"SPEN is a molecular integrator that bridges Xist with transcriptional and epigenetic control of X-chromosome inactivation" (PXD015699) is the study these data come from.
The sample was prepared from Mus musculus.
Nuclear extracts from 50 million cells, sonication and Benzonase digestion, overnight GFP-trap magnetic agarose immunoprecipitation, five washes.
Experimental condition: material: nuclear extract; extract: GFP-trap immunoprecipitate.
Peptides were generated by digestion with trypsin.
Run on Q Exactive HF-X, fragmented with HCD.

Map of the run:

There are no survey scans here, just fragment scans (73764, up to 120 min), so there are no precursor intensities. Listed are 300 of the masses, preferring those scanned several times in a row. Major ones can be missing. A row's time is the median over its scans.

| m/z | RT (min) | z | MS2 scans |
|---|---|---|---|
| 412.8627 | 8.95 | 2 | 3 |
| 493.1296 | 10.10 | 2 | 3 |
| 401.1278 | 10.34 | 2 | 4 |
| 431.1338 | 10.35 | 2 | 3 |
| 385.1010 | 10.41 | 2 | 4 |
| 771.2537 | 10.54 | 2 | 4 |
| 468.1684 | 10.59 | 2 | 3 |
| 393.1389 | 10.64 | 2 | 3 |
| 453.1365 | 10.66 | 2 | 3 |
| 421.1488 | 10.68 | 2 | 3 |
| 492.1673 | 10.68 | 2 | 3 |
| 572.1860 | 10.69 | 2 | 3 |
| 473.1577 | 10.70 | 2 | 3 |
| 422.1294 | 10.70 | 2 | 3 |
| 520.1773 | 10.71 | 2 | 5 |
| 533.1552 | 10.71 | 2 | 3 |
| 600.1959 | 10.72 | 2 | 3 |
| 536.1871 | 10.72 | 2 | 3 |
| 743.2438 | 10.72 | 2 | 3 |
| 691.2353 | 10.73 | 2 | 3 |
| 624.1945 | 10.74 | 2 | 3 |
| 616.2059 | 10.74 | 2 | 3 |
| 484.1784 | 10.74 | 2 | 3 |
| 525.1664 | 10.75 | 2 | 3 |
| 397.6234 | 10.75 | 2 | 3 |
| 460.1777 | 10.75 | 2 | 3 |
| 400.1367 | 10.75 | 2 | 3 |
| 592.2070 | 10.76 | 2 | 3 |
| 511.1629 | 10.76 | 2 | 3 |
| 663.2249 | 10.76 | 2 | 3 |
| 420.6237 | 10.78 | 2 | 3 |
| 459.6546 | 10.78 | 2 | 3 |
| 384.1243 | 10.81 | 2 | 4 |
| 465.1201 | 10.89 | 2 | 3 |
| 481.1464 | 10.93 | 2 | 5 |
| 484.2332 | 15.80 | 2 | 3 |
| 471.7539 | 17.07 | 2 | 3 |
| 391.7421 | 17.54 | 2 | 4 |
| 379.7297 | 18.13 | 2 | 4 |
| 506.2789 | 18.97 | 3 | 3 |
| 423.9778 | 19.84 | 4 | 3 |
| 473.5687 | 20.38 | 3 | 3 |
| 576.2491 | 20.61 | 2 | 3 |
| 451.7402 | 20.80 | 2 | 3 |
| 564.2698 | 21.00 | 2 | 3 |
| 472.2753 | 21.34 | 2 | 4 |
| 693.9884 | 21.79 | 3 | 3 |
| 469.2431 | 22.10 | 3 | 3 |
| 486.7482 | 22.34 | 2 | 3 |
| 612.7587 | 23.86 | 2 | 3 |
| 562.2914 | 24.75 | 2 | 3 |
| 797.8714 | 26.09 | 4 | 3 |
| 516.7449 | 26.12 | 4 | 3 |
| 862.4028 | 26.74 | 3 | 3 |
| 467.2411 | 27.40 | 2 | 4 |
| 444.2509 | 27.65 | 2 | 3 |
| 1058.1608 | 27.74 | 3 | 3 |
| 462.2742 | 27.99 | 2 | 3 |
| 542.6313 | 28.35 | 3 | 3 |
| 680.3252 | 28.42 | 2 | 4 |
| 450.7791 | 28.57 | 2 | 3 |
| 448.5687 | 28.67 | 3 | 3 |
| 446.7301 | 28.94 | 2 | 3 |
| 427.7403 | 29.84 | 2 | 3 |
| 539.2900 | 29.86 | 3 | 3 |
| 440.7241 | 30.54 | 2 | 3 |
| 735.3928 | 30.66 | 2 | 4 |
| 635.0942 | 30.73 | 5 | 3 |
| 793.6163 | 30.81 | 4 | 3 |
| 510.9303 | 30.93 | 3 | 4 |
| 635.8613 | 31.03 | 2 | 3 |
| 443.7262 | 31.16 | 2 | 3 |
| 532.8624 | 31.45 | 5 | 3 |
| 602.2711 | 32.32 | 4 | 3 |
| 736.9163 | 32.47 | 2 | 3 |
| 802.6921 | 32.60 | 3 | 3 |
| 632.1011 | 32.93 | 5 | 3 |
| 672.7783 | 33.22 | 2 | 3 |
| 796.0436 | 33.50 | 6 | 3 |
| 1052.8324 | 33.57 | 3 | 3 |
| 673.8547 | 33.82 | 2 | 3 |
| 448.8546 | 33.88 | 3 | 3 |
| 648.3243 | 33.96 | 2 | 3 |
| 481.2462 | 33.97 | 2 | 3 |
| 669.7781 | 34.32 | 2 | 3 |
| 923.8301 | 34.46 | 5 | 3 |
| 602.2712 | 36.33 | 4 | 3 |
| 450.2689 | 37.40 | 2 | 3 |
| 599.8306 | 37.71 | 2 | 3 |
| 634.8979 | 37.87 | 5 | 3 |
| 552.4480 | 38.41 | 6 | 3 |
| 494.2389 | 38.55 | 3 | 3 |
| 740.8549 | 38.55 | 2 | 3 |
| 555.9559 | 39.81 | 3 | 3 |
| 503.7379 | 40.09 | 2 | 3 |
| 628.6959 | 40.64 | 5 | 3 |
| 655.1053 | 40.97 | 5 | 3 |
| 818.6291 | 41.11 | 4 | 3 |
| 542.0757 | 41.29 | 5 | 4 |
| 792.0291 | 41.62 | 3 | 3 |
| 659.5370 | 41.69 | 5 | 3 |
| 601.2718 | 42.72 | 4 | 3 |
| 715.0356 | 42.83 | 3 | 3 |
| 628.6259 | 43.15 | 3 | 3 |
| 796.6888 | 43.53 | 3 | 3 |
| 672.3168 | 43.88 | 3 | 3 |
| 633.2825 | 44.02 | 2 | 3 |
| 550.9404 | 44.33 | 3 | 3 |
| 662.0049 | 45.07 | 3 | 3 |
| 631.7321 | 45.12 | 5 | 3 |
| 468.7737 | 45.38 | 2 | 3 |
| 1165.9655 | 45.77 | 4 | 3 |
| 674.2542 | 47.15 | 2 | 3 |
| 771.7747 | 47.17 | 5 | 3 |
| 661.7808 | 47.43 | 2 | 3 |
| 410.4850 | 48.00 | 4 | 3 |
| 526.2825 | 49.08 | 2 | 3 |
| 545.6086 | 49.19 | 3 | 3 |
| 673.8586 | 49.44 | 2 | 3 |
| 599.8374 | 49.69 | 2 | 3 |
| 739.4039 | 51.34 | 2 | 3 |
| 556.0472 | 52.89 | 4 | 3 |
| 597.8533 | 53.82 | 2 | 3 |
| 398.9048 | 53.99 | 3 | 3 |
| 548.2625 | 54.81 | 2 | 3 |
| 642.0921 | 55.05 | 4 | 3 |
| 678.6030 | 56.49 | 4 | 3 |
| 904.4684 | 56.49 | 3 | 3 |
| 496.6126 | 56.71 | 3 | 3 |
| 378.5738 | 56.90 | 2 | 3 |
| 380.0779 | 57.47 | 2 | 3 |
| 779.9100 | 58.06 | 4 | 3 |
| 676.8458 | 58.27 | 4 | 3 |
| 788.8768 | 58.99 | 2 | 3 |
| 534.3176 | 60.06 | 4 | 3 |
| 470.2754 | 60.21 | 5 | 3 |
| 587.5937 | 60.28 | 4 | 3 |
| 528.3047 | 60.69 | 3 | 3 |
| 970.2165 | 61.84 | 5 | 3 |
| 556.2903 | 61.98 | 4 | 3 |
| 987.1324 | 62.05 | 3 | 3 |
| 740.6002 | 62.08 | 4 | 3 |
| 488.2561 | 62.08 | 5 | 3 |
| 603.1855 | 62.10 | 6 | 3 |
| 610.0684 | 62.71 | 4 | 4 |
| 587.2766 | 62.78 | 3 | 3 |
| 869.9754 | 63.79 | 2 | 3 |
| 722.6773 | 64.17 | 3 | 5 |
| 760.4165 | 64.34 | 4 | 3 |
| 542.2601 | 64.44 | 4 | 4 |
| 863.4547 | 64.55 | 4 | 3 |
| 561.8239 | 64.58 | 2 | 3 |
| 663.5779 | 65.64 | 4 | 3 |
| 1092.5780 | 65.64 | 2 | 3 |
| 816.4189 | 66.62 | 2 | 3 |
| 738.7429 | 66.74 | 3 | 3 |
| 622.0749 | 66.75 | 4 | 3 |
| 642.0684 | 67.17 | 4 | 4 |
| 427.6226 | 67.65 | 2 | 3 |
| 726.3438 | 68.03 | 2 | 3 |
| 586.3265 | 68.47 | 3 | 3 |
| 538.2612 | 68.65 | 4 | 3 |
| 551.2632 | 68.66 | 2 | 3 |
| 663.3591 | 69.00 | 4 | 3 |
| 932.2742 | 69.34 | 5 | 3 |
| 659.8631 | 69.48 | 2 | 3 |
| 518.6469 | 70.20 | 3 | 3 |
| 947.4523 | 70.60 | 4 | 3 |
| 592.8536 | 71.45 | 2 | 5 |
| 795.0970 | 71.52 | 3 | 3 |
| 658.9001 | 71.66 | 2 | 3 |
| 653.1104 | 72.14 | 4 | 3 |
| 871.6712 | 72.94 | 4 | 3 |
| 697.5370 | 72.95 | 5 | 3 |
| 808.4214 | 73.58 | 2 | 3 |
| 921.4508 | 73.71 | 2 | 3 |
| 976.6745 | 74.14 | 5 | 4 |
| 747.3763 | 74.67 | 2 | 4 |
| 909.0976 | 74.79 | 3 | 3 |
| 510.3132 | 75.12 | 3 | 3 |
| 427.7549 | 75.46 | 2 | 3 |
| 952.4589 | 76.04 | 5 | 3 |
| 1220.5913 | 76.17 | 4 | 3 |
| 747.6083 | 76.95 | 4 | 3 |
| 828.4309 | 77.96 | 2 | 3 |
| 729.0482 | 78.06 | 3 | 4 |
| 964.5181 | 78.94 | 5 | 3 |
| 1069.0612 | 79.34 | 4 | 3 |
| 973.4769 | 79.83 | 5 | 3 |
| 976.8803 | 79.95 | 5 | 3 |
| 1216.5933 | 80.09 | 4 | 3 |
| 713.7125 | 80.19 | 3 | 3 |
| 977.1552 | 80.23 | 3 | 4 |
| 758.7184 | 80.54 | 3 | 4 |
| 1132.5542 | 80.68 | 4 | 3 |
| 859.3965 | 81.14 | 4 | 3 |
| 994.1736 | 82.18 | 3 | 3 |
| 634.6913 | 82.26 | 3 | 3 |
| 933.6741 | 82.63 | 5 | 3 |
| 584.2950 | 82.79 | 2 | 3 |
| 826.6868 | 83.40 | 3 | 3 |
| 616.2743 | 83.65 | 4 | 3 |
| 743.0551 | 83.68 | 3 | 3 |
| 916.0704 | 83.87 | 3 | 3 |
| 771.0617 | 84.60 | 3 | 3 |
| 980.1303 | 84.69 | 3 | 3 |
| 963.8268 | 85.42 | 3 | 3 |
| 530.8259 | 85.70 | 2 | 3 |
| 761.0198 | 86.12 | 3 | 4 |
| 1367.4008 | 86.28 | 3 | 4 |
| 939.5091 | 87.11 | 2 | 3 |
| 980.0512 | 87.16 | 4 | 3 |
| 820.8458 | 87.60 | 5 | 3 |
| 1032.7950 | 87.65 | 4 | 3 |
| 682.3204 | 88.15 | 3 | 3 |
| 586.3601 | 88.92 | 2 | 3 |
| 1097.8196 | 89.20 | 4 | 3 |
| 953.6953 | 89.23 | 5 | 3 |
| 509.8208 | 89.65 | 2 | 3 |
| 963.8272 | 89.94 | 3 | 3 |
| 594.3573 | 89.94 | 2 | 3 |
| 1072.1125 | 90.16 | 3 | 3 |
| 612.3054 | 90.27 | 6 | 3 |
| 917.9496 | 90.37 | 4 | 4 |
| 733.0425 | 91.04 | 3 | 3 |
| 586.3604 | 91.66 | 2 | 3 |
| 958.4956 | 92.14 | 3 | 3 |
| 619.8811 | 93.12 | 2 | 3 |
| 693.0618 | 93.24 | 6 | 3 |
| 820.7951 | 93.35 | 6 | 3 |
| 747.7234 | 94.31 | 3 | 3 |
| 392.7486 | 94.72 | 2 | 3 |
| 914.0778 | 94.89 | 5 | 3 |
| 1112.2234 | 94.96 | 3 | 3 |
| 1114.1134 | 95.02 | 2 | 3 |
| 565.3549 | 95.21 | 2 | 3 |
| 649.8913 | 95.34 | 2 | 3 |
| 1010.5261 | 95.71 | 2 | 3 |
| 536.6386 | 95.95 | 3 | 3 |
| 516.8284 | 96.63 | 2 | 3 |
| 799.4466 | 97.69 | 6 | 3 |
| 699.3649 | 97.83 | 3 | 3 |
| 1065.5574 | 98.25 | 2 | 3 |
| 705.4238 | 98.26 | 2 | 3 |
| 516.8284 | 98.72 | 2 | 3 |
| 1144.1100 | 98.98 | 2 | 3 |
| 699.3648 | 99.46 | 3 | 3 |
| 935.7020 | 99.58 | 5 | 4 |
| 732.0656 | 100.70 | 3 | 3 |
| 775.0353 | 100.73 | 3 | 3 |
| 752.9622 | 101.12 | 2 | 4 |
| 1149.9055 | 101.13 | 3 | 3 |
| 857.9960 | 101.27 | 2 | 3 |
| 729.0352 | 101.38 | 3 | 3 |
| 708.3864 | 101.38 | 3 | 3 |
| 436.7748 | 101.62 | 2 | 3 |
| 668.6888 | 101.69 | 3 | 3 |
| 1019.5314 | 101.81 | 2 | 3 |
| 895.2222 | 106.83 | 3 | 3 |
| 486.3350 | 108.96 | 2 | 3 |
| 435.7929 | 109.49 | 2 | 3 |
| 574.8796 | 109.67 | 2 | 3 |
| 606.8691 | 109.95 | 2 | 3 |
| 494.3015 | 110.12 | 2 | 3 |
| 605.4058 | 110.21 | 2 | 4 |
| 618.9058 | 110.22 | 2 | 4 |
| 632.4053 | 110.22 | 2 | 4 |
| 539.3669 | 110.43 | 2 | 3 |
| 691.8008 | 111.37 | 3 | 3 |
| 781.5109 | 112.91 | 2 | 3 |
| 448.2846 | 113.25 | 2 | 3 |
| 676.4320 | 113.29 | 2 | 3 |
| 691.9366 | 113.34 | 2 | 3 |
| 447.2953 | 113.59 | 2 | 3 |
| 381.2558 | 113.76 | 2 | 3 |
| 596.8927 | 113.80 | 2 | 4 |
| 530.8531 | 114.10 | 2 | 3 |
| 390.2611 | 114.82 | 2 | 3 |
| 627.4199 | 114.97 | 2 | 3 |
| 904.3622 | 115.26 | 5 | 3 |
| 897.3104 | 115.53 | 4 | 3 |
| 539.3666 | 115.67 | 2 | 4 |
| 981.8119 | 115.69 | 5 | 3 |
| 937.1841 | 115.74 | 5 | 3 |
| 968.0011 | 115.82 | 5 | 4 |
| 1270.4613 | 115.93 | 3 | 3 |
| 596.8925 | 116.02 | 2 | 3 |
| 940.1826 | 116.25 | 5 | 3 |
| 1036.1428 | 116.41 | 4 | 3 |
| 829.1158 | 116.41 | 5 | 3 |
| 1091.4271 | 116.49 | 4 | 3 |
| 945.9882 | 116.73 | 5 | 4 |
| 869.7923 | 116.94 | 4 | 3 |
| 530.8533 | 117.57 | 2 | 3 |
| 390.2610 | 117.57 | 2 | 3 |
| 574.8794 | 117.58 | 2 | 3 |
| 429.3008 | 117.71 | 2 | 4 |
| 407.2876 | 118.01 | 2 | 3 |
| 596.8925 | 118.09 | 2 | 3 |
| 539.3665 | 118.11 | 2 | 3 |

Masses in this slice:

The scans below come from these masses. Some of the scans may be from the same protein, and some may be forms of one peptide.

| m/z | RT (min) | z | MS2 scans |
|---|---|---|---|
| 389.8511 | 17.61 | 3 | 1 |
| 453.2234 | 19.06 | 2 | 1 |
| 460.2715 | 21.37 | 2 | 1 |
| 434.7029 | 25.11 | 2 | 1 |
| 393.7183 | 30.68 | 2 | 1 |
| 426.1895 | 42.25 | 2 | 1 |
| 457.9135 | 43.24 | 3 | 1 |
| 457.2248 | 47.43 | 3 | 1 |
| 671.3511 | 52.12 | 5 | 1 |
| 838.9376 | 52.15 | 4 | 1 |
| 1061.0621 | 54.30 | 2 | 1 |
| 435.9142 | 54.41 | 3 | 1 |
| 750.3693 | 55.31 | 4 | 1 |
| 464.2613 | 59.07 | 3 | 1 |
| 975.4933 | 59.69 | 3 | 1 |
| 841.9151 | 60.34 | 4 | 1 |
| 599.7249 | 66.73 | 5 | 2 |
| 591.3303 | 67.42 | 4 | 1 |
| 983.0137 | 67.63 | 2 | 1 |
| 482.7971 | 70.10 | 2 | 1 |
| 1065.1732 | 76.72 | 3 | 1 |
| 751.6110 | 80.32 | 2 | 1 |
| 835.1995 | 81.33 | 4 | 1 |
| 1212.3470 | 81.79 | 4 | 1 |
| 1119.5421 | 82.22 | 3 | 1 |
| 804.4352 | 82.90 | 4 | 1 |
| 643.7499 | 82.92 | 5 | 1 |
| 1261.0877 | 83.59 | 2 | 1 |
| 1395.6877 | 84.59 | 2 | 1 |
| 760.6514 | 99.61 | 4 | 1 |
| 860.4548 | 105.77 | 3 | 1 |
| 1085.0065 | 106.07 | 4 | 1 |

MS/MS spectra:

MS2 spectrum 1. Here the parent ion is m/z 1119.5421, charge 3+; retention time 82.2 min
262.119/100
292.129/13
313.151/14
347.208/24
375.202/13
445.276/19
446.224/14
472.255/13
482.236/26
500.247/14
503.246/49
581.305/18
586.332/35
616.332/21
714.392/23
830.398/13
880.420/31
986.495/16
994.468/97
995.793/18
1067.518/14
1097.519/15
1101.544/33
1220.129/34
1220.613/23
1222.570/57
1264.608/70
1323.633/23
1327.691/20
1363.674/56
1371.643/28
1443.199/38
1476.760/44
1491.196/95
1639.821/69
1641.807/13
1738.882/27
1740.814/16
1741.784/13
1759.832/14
Peak annotations:
262.119,b3
1491.196,y26++
1222.570,y11
347.208,a4
1323.633,y12
445.276,y4
1740.814,y16
1067.518,b19++
472.255,b5
375.202,b4
Leading candidate: GGFLPPEEIKERFDSNCITPGTEFMDNLAK isolated at M+1 - 0.60
Protein: 5'-3' exoribonuclease 2 (Xrn2, Q9DBR1), if the peptide is right

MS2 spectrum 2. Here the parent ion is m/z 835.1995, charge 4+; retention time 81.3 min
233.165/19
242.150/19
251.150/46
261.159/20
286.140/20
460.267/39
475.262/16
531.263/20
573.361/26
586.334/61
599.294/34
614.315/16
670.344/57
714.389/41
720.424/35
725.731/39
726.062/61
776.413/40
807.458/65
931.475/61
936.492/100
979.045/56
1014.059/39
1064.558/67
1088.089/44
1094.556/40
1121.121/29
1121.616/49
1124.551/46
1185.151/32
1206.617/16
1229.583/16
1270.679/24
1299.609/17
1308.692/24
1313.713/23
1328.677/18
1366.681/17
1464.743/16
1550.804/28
Peak annotations:
936.492,y7
1064.558,y8
807.458,y6
726.062,b20+++ M+1
1121.616,y19++ M+1
251.150,b2
1088.089,b20++
460.267,y3
1014.059,y17++
725.731,b20+++
720.424,y5
599.294,b5
1185.151,y20++
1121.121,y19++
573.361,y4
1313.713,y23++
261.159,FI internal
242.150,IQ internal
233.165,FI-CO internal
1464.743,y12
Leading candidate: HIANYISGIQTIGHRVIVSDVQESFIWVR - 0.99
Protein: Splicing factor 3B subunit 3 (Sf3b3, Q921M3)

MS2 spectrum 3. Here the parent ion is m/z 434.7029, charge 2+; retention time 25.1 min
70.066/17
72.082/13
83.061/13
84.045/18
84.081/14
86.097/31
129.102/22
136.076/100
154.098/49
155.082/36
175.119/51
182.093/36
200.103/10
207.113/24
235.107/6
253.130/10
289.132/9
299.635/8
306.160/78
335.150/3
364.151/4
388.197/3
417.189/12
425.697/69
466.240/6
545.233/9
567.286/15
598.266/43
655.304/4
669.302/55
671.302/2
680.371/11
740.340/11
Peak annotations:
136.076,imm(Y)
306.160,y2
425.697,precursor-H2O++
669.302,y5
175.119,y1
598.266,y4
182.093,b2-H2O
207.113,AY-CO internal
84.045,imm(E-H2O)
417.189,y3-H2O
740.340,y6
253.130,b3-H2O
200.103,b2
545.233,b5-H2O
289.132,y2-NH3
299.635,y4++
235.107,AY internal
364.151,AYE internal
Leading candidate: QAAYEMR - 0.99
Protein: 5'-3' exoribonuclease 2 (Xrn2, Q9DBR1)

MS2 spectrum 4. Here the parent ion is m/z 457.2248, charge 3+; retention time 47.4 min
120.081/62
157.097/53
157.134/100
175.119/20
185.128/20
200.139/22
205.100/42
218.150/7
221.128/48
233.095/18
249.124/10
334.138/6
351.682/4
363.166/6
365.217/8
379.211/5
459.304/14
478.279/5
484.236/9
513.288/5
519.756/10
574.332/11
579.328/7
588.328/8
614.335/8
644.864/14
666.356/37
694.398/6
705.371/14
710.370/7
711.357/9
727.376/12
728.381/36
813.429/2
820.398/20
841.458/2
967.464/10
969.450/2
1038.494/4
Peak annotations:
120.081,imm(F)
205.100,a2
820.398,y7
175.119,y1
233.095,b2
459.304,y4
705.371,y6
574.332,y5
967.464,y8
519.756,y9++
484.236,y8++
334.138,AFD internal
1038.494,y9
Leading candidate: TMVAFDMDGKVR - 0.99
Protein: N-alpha-acetyltransferase 35, NatC auxiliary subunit (Naa35, Q6PHQ8)
Probable co-eluting peptide: TFSTVFGR [z=2] - b2 249.124, y3 379.211, y4 478.279, y5 579.328, y6 666.356, y7 813.429

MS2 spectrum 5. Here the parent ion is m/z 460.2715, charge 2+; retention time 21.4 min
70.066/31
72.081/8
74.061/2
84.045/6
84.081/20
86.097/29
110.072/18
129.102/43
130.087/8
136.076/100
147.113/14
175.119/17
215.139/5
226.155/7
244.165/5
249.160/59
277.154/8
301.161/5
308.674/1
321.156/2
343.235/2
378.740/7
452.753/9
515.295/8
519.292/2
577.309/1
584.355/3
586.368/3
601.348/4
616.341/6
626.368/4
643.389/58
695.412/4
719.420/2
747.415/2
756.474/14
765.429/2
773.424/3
Peak annotations:
136.076,imm(Y)
249.160,a2
643.389,y6
129.102,y1-H2O
70.066,imm(P)
86.097,imm(L/I)
84.081,imm(K-NH3)
147.113,y1
756.474,y7
130.087,y1-NH3
72.081,imm(V)
277.154,b2
378.740,y7++
301.161,GSR internal
626.368,y6-NH3
586.368,y5
773.424,b7
343.235,y3
577.309,b5
Leading candidate: YLGSRPVK - 0.99
Protein: Splicing factor 3B subunit 3 (Sf3b3, Q921M3)

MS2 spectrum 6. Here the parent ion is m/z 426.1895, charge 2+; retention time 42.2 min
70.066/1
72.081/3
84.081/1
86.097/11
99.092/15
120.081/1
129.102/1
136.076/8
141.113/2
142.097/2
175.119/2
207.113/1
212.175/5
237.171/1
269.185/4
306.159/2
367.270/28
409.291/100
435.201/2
Peak annotations:
136.076,imm(Y)
435.201,y3
306.159,y2
175.119,y1
Leading candidate: [-17.0265]-QAAYEMR - 0.90
Protein: 5'-3' exoribonuclease 2 (Xrn2, Q9DBR1)

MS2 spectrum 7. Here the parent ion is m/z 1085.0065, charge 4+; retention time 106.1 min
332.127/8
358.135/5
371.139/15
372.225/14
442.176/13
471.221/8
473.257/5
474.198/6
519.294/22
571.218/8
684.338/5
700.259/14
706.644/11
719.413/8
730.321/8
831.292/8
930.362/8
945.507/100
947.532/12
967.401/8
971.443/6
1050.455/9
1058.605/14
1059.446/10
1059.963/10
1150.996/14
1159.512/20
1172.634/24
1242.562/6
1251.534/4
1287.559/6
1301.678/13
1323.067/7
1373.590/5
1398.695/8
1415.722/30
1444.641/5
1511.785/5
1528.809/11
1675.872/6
Peak annotations:
945.507,y9
1415.722,y13
1172.634,y11
519.294,y5
1159.512,b21++
371.139,b3-NH3
1150.996,b21-NH3++
372.225,y4
700.259,b6-NH3
1301.678,y12
442.176,b4-NH3
1528.809,y14
1050.455,b19-H2O++
332.127,MAE internal
719.413,y7
571.218,b5-NH3
1398.695,y13-NH3
471.221,LNEN internal
967.401,b17++
1323.067,b25-NH3++
1675.872,y15
1287.559,b24-NH3++
358.135,NEN internal
1511.785,y14-NH3
473.257,y9++
1251.534,b23-H2O++
Leading candidate: QQMAEEMVEAAGEDERELAAEMAAAFLNENLPESIFGAPK - 0.90
Protein: Splicing factor 3B subunit 3 (Sf3b3, Q921M3)

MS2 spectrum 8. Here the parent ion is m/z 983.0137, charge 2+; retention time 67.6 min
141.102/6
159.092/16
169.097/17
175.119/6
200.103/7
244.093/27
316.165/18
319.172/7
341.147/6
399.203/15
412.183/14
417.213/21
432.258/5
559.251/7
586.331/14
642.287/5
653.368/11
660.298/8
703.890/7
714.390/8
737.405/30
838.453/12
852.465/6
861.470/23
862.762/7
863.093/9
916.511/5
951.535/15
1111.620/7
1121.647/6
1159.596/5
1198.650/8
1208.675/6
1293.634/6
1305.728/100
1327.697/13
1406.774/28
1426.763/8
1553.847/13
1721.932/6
Peak annotations:
1305.728,y13
737.405,y7
1406.774,y14
244.093,b2
861.470,y17++
417.213,PAFT internal
316.165,PAF internal
169.097,PA internal
951.535,y9
412.183,b4
1553.847,y15
838.453,y8
653.368,y13++
660.298,b6
559.251,b5
319.172,y3
703.890,y14++
852.465,y17-H2O++
1721.932,y17
341.147,b3
141.102,PA-CO internal
175.119,y1
1121.647,y11
1208.675,y12
642.287,b6-H2O
432.258,y4
Leading candidate: DQPAFTPSGILTPHALGSR - 0.99
Protein: 5'-3' exoribonuclease 2 (Xrn2, Q9DBR1)

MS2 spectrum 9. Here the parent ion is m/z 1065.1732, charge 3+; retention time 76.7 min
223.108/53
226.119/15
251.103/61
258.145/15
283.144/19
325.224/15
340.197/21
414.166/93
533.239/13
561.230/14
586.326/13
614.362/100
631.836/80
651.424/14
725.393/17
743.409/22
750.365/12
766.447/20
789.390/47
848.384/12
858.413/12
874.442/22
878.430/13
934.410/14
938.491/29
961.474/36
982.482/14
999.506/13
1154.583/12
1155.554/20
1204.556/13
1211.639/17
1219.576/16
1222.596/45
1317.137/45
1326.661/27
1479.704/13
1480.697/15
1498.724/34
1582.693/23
Peak annotations:
614.362,y5
414.166,b3
251.103,b2
223.108,a2
1317.137,y23++
1222.596,y10
961.474,y8
1498.724,b13
1326.661,b11
1582.693,y13
874.442,y7
743.409,y6
340.197,PNK internal
1211.639,b10
725.393,y6-H2O
325.224,PVK internal
1480.697,b13-H2O
258.145,y2-NH3
934.410,y16++
561.230,b4
982.482,b8-NH3
1204.556,y10-H2O
999.506,b8
1479.704,y12
533.239,a4
848.384,y14++
Leading candidate: SYYFPVKNVIDGDLCEQFNSMEPNKQK - 0.99
Protein: Splicing factor 3B subunit 3 (Sf3b3, Q921M3)

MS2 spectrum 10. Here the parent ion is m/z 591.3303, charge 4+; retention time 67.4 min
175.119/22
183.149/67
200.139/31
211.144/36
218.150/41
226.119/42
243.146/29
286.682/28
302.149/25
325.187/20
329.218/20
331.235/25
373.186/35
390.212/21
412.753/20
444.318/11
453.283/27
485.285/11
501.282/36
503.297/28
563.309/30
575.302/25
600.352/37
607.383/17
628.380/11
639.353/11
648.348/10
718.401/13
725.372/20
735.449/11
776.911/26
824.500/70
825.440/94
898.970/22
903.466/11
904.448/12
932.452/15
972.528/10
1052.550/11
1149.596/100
Peak annotations:
1149.596,y10
825.440,y15++
183.149,a2
218.150,y2
600.352,PLNKF internal
211.144,b2
501.282,PGFAK internal
373.186,PGFA internal
200.139,y2-H2O
243.146,NK internal
503.297,LNKF internal
453.283,PLNK internal
776.911,y14++
331.235,y3
302.149,FPG internal
575.302,y10++
898.970,y16++
390.212,NKF internal
325.187,PLN internal
607.383,y5
444.318,y4
735.449,y6
1052.550,y9
639.353,y11++
Leading candidate: LPLNKFPGFAKPGMEQYLLAK - 0.99
Protein: Sorting nexin-9 (Snx9, Q91VH2)

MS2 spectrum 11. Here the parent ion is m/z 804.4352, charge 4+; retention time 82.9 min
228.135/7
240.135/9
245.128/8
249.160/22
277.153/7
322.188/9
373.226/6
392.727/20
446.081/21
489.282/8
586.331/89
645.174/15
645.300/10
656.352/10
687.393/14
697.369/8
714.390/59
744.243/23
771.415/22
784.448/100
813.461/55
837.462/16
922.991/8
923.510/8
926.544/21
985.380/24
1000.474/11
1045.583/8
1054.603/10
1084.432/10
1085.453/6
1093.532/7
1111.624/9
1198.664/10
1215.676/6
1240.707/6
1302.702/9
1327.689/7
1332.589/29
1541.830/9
Peak annotations:
784.448,y6
714.390,b13++
771.415,y14++
392.727,y6++
837.462,b15++
687.393,y5
1302.702,y11
1541.830,y14
240.135,PAA internal
922.991,y17++
373.226,KPF internal
1215.676,y10
Leading candidate: GTKPFKPLEQLMGVFPAASGNFLPPTWRK - 0.90
Protein: 5'-3' exoribonuclease 2 (Xrn2, Q9DBR1)

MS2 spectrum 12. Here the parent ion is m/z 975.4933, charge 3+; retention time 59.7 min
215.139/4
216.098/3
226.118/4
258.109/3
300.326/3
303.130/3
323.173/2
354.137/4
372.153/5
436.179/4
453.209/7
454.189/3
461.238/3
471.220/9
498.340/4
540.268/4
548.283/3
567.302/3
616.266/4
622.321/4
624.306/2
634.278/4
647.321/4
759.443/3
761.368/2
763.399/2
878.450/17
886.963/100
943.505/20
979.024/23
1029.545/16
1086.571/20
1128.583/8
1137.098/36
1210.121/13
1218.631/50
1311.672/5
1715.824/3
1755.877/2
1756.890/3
Peak annotations:
886.963,y15++
1218.631,y21++
1137.098,y20++
979.024,y17++
1086.571,y19++
943.505,y16++
878.450,y15-NH3++
1029.545,y18++
1210.121,y21-NH3++
471.220,b6-H2O
1128.583,y20-NH3++
1311.672,y23++
372.153,b5-H2O
634.278,b7-H2O
498.340,y4
303.130,b4
216.098,TN internal
Leading candidate: GSGTSVYTNTALPPANYQGNNYRPLLR - 0.90
Protein: 5'-3' exoribonuclease 2 (Xrn2, Q9DBR1)

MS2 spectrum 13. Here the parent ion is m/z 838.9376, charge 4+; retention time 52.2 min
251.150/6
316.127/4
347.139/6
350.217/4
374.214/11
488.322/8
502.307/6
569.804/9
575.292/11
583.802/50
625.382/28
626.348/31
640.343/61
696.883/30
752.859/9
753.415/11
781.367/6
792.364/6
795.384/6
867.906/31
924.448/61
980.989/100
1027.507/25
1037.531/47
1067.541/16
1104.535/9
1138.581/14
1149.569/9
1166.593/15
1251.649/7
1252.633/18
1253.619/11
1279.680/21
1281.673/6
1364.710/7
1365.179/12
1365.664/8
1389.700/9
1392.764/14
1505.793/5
Peak annotations:
980.989,y17++
924.448,y16++
640.343,b11++
583.802,b10++
1037.531,y18++
867.906,y15++
696.883,b12++
625.382,b5
1279.680,b11
1252.633,y11
1067.541,y9
1166.593,b10
1138.581,y10
1392.764,b12
575.292,b10-NH3++
374.214,y3
752.859,y13++
1149.569,b10-NH3
488.322,b4
502.307,y4
251.150,IH internal
316.127,SNN internal
350.217,VIH internal
Leading candidate: KFVIHPESNNLIIIETDHNAYTEATKAQR - 0.99
Protein: Splicing factor 3B subunit 3 (Sf3b3, Q921M3)

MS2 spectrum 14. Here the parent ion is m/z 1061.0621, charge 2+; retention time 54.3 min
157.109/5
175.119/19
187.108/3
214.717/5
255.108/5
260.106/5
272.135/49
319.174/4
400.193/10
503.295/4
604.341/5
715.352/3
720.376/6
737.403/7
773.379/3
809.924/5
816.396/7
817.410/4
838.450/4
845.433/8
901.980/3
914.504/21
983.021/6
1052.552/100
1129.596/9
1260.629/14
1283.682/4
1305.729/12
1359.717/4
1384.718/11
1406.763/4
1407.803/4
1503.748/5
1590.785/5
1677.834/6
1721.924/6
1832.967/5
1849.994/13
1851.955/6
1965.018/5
Relative to scan 8, the neutral mass is about 156.10 Da heavier. Recurring here: that scan's y1, y3, y7, y8, y13, y14 and y17. Moved by the same mass: that scan's b2 to 400.193 (b3 here), b5 to 715.352 (b6 here), b6 to 816.396 (b7 here).
Peak annotations:
1052.552,precursor-NH3++
272.135,b2
175.119,y1
1849.994,y18
1305.729,y13
1384.718,b13
400.193,b3
845.433,b16++
737.403,y7
816.396,b7
1721.924,y17
983.021,y19++
720.376,y7-NH3
809.924,b15++
255.108,b2-NH3
1965.018,y19
1832.967,y18-NH3
157.109,y1-H2O
503.295,y5
1283.682,b12
319.174,y3
838.450,y8
1406.763,y14
901.980,b17++
715.352,b6
Leading candidate: RDQPAFTPSGILTPHALGSR - 0.99
Protein: 5'-3' exoribonuclease 2 (Xrn2, Q9DBR1)

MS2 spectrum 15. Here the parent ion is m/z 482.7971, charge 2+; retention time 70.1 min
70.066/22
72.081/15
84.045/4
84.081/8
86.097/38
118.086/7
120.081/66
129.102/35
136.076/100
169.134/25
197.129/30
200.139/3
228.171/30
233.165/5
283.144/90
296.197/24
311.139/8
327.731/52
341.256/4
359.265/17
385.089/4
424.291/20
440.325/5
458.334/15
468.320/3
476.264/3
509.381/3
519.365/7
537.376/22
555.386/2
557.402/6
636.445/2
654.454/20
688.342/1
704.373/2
Peak annotations:
136.076,imm(Y)
283.144,a2
120.081,imm(F)
327.731,y6++
86.097,imm(L/I)
197.129,PV internal
228.171,VK internal
169.134,PV-CO internal
296.197,PVV internal
537.376,PVVKL internal
70.066,imm(P)
424.291,PVVK internal
654.454,y6
359.265,y3
458.334,y4
72.081,imm(V)
84.081,imm(K-NH3)
311.139,b2
118.086,y1
557.402,y5
440.325,y4-H2O
341.256,y3-H2O
Leading candidate: YFPVVKLV - 0.99
Protein: N-alpha-acetyltransferase 35, NatC auxiliary subunit (Naa35, Q6PHQ8)

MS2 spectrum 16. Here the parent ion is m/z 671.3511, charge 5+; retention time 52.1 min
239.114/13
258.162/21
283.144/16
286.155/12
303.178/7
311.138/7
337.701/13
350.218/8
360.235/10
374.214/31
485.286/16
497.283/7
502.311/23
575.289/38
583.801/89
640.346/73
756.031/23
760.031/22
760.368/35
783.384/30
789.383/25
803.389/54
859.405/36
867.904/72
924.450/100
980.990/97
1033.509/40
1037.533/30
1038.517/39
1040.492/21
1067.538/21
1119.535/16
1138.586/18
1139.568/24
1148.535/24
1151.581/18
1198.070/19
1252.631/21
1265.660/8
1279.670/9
Same neutral mass as scan 13, in a different charge state and at about the same time. Shared peaks include scan 13's y4, y9, y10, y11, y15++, y16++, y17++ and y18++.
Peak annotations:
924.450,y16++
980.990,y17++
583.801,b10++
640.346,b11++
867.904,y15++
803.389,y14++
575.289,b10-NH3++
374.214,y3
1037.533,y18++
502.311,y4
1252.631,y11
258.162,b2-H2O
1067.538,y9
1138.586,y10
485.286,y4-NH3
337.701,y6++
286.155,y2-NH3
1279.670,b11
350.218,VIH internal
303.178,y2
Leading candidate: KFVIHPESNNLIIIETDHNAYTEATKAQR - 0.90
Protein: Splicing factor 3B subunit 3 (Sf3b3, Q921M3)

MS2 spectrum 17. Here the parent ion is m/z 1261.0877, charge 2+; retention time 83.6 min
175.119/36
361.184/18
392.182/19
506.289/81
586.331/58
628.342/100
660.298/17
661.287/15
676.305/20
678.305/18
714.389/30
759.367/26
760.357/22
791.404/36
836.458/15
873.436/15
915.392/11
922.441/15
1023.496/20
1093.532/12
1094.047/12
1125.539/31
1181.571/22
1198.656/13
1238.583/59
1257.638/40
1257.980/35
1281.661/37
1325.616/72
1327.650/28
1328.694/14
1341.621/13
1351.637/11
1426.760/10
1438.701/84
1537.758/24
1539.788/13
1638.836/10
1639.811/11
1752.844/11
Peak annotations: none
Leading candidate: unassigned

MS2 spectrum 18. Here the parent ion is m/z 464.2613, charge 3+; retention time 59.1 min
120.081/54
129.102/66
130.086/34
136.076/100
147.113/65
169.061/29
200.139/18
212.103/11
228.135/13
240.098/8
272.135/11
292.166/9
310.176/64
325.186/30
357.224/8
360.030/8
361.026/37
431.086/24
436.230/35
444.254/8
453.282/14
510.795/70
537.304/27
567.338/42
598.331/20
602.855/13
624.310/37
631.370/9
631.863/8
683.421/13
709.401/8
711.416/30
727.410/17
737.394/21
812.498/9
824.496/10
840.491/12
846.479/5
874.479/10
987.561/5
Peak annotations:
136.076,imm(Y)
510.795,y8++
129.102,y1-H2O
147.113,y1
310.176,y2
567.338,y9++
624.310,b6-H2O
130.086,y1-NH3
169.061,b2-H2O
537.304,y4
737.394,b7-H2O
200.139,NI-CO internal
453.282,y7++
228.135,NI internal
602.855,y10++
272.135,DR internal
631.370,y11++
292.166,y2-H2O
240.098,b3-H2O
Leading candidate: EGAIDRLVNIYK - 0.99
Protein: 5'-3' exoribonuclease 2 (Xrn2, Q9DBR1)

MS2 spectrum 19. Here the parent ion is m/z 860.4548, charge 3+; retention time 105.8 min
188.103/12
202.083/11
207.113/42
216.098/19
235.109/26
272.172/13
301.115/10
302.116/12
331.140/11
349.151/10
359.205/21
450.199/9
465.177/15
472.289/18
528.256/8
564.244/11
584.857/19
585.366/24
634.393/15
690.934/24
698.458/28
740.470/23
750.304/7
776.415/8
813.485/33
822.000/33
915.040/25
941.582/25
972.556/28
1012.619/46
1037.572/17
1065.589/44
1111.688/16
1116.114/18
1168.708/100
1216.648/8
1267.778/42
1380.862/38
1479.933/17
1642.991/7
Peak annotations:
1168.708,y11
1012.619,y9
1065.589,y19++
1267.778,y12
207.113,a2
1380.862,y13
822.000,y15++
813.485,y7
972.556,y17++
698.458,y6
235.109,b2
941.582,y8
915.040,y16++
690.934,y13++
740.470,y14++
359.205,y3
584.857,y11++
216.098,NT internal
472.289,y4
1116.114,y20++
1479.933,y14
1111.688,y10
634.393,y12++
465.177,DWY internal
272.172,y2
188.103,NT-CO internal
302.116,DW internal
564.244,DWYV internal
202.083,SN internal
331.140,b3-H2O
349.151,b3
450.199,b4
1216.648,y22++
1642.991,y15
Leading candidate: FSNTGEDWYVLVGVAKDLILSPR - 0.99
Protein: Splicing factor 3B subunit 3 (Sf3b3, Q921M3)

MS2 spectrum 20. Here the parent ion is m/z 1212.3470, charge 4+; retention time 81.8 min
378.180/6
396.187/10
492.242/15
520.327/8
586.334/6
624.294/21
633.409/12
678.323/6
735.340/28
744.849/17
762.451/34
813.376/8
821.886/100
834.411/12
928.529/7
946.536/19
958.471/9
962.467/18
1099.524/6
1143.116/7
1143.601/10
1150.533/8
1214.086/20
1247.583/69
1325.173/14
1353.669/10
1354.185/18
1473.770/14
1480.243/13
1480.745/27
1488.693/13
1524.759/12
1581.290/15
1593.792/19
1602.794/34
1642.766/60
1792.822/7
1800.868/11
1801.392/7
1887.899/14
Peak annotations: none
Leading candidate: unknown

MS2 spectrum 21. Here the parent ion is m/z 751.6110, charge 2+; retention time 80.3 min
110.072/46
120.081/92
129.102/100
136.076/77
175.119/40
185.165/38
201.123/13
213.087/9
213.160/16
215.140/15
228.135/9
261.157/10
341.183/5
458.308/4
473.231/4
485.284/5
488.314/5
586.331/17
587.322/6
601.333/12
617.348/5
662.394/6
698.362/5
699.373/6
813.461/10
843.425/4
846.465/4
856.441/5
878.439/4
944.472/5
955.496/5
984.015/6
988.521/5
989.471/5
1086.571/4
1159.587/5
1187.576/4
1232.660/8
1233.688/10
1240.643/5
Peak annotations: none
Leading candidate: unknown

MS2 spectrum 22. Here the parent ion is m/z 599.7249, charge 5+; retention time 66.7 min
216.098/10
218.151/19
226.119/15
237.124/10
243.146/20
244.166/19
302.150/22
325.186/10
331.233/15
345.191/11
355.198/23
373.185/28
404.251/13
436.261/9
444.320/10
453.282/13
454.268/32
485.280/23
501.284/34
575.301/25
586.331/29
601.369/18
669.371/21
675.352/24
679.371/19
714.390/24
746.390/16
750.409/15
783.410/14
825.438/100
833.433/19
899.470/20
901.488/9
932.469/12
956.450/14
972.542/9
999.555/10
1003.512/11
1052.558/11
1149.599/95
Against scan 10, the neutral mass is about 632.30 Da heavier. The peaks in common include that scan's y2, y3, y4, y9, y10, y10++ and y15++.
Peak annotations:
825.438,y15++
1149.599,y10
501.284,PGFAK internal
575.301,y10++
302.150,FPG internal
218.151,y2
746.390,b8
750.409,b15++
331.233,y3
453.282,PLNK internal
1052.558,y9
444.320,y4
216.098,GAS internal
325.186,PLN internal
Leading candidate: AGASSMKLPLNKFPGFAKPGMEQYLLAK - 0.90
Protein: Sorting nexin-9 (Snx9, Q91VH2)

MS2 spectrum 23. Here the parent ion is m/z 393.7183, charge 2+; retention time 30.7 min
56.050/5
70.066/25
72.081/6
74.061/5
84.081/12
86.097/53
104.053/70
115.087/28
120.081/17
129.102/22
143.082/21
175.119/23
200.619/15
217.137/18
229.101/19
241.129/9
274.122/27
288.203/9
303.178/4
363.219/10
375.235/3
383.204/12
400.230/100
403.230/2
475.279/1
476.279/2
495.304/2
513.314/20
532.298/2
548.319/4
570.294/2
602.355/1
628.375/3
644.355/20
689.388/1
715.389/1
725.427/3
Peak annotations:
400.230,y4
104.053,imm(M)
86.097,imm(L/I)
115.087,a2
274.122,b3
70.066,imm(P)
175.119,y1
143.082,b2
644.355,y6
513.314,y5
200.619,y4++
383.204,y4-NH3
303.178,y3
715.389,y7
Leading candidate: AAMLPGAR - 0.99
Protein: 5'-3' exoribonuclease 2 (Xrn2, Q9DBR1)

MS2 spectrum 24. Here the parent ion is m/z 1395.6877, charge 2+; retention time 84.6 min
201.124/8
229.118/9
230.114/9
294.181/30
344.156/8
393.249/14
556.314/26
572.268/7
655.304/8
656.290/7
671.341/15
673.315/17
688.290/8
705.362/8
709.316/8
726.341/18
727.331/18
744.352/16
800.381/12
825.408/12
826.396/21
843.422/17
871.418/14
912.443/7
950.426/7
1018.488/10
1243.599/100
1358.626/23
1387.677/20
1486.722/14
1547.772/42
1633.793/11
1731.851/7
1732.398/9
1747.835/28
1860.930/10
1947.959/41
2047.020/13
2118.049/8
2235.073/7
Peak annotations:
1243.599,y10
1547.772,b14
1947.959,y16
294.181,y2
1747.835,y14
556.314,y4
1358.626,y11
826.396,b8-NH3
726.341,b7-H2O
727.331,b7-NH3
843.422,b8
673.315,b6
744.352,b7
671.341,y5
871.418,y7
1486.722,y12
393.249,y3
2047.020,y17
800.381,y6
825.408,b8-H2O
1633.793,y13
1018.488,y8
1860.930,y15
230.114,TQ internal
229.118,b2
655.304,b6-H2O
2118.049,y18
344.156,TQN internal
201.124,a2
688.290,PQFAED internal
656.290,b6-NH3
572.268,b5
912.443,b9-H2O
2235.073,b20
Leading candidate: DLTQNTAVSINFKDPQFAEDYVFK - 0.99
Protein: 5'-3' exoribonuclease 2 (Xrn2, Q9DBR1)

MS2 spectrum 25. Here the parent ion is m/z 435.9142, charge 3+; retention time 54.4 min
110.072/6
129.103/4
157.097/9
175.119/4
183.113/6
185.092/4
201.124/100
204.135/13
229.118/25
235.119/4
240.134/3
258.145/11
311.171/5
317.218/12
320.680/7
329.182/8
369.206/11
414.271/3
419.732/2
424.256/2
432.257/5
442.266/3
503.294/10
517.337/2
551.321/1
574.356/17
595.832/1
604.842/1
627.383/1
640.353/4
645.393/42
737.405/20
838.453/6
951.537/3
Compared with scan 8, the neutral mass is about 659.29 Da lighter. The peaks in common include that scan's y1, y4, y7, y8 and y9.
Peak annotations:
737.405,y7
258.145,SGI internal
369.206,y7++
503.294,y5
157.097,a2
329.182,ALGS internal
320.680,y6++
110.072,imm(H)
838.453,y8
432.257,y4
640.353,y6
185.092,b2
175.119,y1
240.134,SGI-H2O internal
951.537,y9
419.732,y8++
595.832,y12-H2O++
551.321,b6-H2O
604.842,y12++
Leading candidate: PSGILTPHALGSR - 0.99
Protein: 5'-3' exoribonuclease 2 (Xrn2, Q9DBR1)

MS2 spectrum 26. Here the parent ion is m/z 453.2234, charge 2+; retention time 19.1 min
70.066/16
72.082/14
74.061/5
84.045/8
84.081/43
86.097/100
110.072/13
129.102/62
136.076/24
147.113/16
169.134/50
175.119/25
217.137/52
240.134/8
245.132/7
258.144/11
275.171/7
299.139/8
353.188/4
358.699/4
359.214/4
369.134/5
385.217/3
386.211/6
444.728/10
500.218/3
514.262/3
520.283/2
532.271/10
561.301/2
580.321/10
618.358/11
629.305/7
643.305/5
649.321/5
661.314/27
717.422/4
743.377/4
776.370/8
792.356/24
Peak annotations:
86.097,imm(L/I)
129.102,y1-H2O
217.137,a2
84.081,imm(K-NH3)
661.314,y5
792.356,y6
147.113,y1
258.144,y2-NH3
532.271,y4
84.045,imm(E-H2O)
275.171,y2
245.132,b2
643.305,y5-H2O
385.217,y3-H2O
514.262,y4-H2O
Leading candidate: IMEEQQK - 0.99
Protein: N-alpha-acetyltransferase 35, NatC auxiliary subunit (Naa35, Q6PHQ8)

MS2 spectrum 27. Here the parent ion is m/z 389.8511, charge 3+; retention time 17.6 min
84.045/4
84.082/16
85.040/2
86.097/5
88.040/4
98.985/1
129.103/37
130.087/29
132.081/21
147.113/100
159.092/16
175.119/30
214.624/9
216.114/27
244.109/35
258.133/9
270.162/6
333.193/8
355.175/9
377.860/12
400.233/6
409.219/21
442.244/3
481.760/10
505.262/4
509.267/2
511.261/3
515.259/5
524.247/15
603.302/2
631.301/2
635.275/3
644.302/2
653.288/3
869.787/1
Peak annotations:
175.119,y1
409.219,y3
84.082,imm(K-NH3)
524.247,y4
258.133,b4++
400.233,b3
515.259,b4
88.040,imm(D)
84.045,imm(E-H2O)
653.288,y5
635.275,y5-H2O
644.302,b5
Leading candidate: RKDDEDSFR - 0.99
Protein: 5'-3' exoribonuclease 2 (Xrn2, Q9DBR1)

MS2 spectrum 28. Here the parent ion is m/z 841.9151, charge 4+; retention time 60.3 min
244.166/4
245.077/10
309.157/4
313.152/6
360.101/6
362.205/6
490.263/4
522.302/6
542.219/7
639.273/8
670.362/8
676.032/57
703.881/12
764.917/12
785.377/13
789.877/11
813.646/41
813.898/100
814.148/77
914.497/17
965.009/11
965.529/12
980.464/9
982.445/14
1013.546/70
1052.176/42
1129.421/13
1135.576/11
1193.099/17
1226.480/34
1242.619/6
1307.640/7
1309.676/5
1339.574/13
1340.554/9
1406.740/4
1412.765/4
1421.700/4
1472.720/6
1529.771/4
Peak annotations:
813.898,y30++++ M+1
814.148,y30++++ M+2
1013.546,y19++
676.032,y19+++
1052.176,y29+++
813.646,y30++++
1193.099,y22++
914.497,y17++
1339.574,b12
764.917,y14++
965.009,y18++
1135.576,y21++
245.077,DE internal
980.464,b9
639.273,PPNTND internal
542.219,PNTND internal
522.302,y10++
362.205,y3
1242.619,y23++
313.152,PNT internal
1421.700,y26++
490.263,y5
309.157,PPN internal
Leading candidate: LPPNTNDEVDEDPTGNKALWDRGLLNGASQK - 0.90
Protein: Splicing factor 3B subunit 3 (Sf3b3, Q921M3)

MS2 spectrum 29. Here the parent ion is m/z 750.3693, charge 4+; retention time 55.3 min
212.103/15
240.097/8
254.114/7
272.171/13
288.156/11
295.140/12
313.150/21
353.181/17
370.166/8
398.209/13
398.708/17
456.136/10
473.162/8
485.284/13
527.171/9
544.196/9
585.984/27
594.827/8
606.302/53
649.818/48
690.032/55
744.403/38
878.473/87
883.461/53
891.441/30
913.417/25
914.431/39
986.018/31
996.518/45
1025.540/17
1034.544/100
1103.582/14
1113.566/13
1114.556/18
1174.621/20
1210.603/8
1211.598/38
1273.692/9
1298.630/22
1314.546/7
Peak annotations:
1034.544,y20++
878.473,y16++
690.032,y20+++
986.018,y19++
585.984,y16+++
313.150,GTPG internal
1174.621,y10
1025.540,y20-H2O++
212.103,PGG internal
1103.582,y9
456.136,b5-NH3
544.196,b6
1273.692,y11
527.171,b6-NH3
473.162,b5
Leading candidate: ADGDNAGTAGTPGGTPAADKVASWELRVEGK - 0.90
Protein: SWI/SNF-related matrix-associated actin-dependent regulator of chromatin subfamily D member 2 (Smarcd2, Q99JR8)

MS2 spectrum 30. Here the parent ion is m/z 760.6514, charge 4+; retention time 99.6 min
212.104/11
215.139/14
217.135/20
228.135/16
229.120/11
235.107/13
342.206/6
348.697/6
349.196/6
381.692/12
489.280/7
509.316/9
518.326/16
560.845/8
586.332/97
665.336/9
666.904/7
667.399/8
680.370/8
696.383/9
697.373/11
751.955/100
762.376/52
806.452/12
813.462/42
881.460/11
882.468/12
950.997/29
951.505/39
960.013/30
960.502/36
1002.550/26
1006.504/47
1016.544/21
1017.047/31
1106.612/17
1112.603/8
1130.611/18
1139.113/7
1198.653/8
Peak annotations:
762.376,y6
1006.504,y8
951.505,b16-NH3++
1017.047,b17++ M+1
960.013,b16++
950.997,b16-H2O++
1016.544,b17++
1130.611,b9
228.135,b2
806.452,b13-H2O++
381.692,y6++
665.336,y5
1112.603,b9-H2O
Leading candidate: LNVLREYLERELTMASLPFPFDVER isolated at M+2 - 0.80; LN[+0.9840]VLREYLERELTMASLPFPFDVER isolated at M+1 - 0.10
Either deamidation, or the instrument picked a heavier isotope.
Protein: 5'-3' exoribonuclease 2 (Xrn2, Q9DBR1)

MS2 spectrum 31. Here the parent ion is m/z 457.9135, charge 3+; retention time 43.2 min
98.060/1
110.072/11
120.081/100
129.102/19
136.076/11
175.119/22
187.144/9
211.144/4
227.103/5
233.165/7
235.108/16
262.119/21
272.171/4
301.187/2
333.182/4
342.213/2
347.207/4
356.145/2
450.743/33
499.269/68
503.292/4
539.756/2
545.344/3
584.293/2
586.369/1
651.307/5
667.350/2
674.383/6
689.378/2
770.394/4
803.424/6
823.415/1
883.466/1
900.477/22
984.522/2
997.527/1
Peak annotations:
120.081,imm(F)
499.269,y8++
450.743,y7++
900.477,y7
175.119,y1
262.119,b3
803.424,y6
674.383,y5
227.103,PE internal
211.144,LP internal
545.344,y4
356.145,PEE internal
997.527,y8
Leading candidate: GGFLPPEEIKER - 0.99
Protein: 5'-3' exoribonuclease 2 (Xrn2, Q9DBR1)

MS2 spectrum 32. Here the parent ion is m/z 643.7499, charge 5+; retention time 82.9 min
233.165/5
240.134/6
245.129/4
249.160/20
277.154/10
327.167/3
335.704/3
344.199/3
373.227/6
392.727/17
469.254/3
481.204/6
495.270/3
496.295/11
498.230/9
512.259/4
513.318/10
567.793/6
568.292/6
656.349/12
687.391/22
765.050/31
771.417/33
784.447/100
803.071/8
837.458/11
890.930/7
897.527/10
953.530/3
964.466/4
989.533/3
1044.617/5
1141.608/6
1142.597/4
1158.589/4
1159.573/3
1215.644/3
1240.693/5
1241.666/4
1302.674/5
The same neutral mass as scan 11, in a different charge state and at about the same time. Recurring here: that scan's b15++, y5, y6, y6++, y11 and y14++.
Peak annotations:
784.447,y6
771.417,y14++
687.391,y5
392.727,y6++
837.458,b15++
897.527,y7
498.230,PAASGN internal
1141.608,y9-NH3
240.134,PAA internal
1302.674,y11
1044.617,y8
245.129,PF internal
1215.644,y10
344.199,y5++
327.167,PAAS internal
Leading candidate: GTKPFKPLEQLMGVFPAASGNFLPPTWRK - 0.90
Protein: 5'-3' exoribonuclease 2 (Xrn2, Q9DBR1)

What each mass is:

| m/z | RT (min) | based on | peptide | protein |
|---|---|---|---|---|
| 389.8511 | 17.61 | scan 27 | RKDDEDSFR | Xrn2 |
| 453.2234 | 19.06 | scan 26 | IMEEQQK | Naa35 |
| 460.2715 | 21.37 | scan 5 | YLGSRPVK | Sf3b3 |
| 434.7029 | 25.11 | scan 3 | QAAYEMR | Xrn2 |
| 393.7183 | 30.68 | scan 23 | AAMLPGAR | Xrn2 |
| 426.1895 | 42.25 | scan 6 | [-17.0265]-QAAYEMR | Xrn2 |
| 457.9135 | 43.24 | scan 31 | GGFLPPEEIKER | Xrn2 |
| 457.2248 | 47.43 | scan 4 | TMVAFDMDGKVR | Naa35 |
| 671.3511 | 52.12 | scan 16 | KFVIHPESNNLIIIETDHNAYTEATKAQR | Sf3b3 |
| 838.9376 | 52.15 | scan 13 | KFVIHPESNNLIIIETDHNAYTEATKAQR | Sf3b3 |
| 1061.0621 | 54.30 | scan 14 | RDQPAFTPSGILTPHALGSR | Xrn2 |
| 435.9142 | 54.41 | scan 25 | PSGILTPHALGSR | Xrn2 |
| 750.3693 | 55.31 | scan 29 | ADGDNAGTAGTPGGTPAADKVASWELRVEGK | Smarcd2 |
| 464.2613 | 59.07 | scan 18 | EGAIDRLVNIYK | Xrn2 |
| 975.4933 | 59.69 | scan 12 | GSGTSVYTNTALPPANYQGNNYRPLLR | Xrn2 |
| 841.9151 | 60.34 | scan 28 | LPPNTNDEVDEDPTGNKALWDRGLLNGASQK | Sf3b3 |
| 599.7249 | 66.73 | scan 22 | AGASSMKLPLNKFPGFAKPGMEQYLLAK | Snx9 |
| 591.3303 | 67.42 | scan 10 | LPLNKFPGFAKPGMEQYLLAK | Snx9 |
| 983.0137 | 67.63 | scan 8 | DQPAFTPSGILTPHALGSR | Xrn2 |
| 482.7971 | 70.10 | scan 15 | YFPVVKLV | Naa35 |
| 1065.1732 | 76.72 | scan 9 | SYYFPVKNVIDGDLCEQFNSMEPNKQK | Sf3b3 |
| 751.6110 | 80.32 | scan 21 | unassigned | - |
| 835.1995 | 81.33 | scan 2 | HIANYISGIQTIGHRVIVSDVQESFIWVR | Sf3b3 |
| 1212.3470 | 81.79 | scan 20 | unassigned | - |
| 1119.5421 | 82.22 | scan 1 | GGFLPPEEIKERFDSNCITPGTEFMDNLAK isolated at M+1 (uncertain) | Xrn2, if the peptide is right |
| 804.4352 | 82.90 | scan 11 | GTKPFKPLEQLMGVFPAASGNFLPPTWRK | Xrn2 |
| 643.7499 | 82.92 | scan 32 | GTKPFKPLEQLMGVFPAASGNFLPPTWRK | Xrn2 |
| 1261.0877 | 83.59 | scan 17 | unassigned | - |
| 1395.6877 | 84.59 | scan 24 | DLTQNTAVSINFKDPQFAEDYVFK | Xrn2 |
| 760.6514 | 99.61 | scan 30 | LNVLREYLERELTMASLPFPFDVER isolated at M+2 (uncertain) | Xrn2 |
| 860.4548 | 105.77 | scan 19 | FSNTGEDWYVLVGVAKDLILSPR | Sf3b3 |
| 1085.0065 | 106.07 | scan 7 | QQMAEEMVEAAGEDERELAAEMAAAFLNENLPESIFGAPK | Sf3b3 |

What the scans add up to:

- Scans 2, 5, 7, 9, 13, 16, 19 and 28: 7 peptides of Splicing factor 3B subunit 3 (Sf3b3, Q921M3). These scans cover residues 693-700, 787-815, 817-856, 896-918, 985-1013, 1058-1088 and 1165-1191 of its 1217 residues.
- Scans 3, 6, 8, 11, 12, 14, 18, 23, 24, 25, 27, 30, 31 and 32: 12 peptides of 5'-3' exoribonuclease 2 (Xrn2, Q9DBR1). These scans cover residues 143-154, 306-330, 357-368, 407-415, 427-446, 459-465, 588-616, 744-775 and 825-851 of its 951 residues. Scan 1 may belong here too.
- Scans 4, 15 and 26: 3 peptides of N-alpha-acetyltransferase 35, NatC auxiliary subunit (Naa35, Q6PHQ8). These scans cover residues 550-556, 592-603 and 718-725 of its 725 residues.
- Scans 10 and 22: 2 peptides of Sorting nexin-9 (Snx9, Q91VH2). These scans cover residues 196-223 of its 595 residues.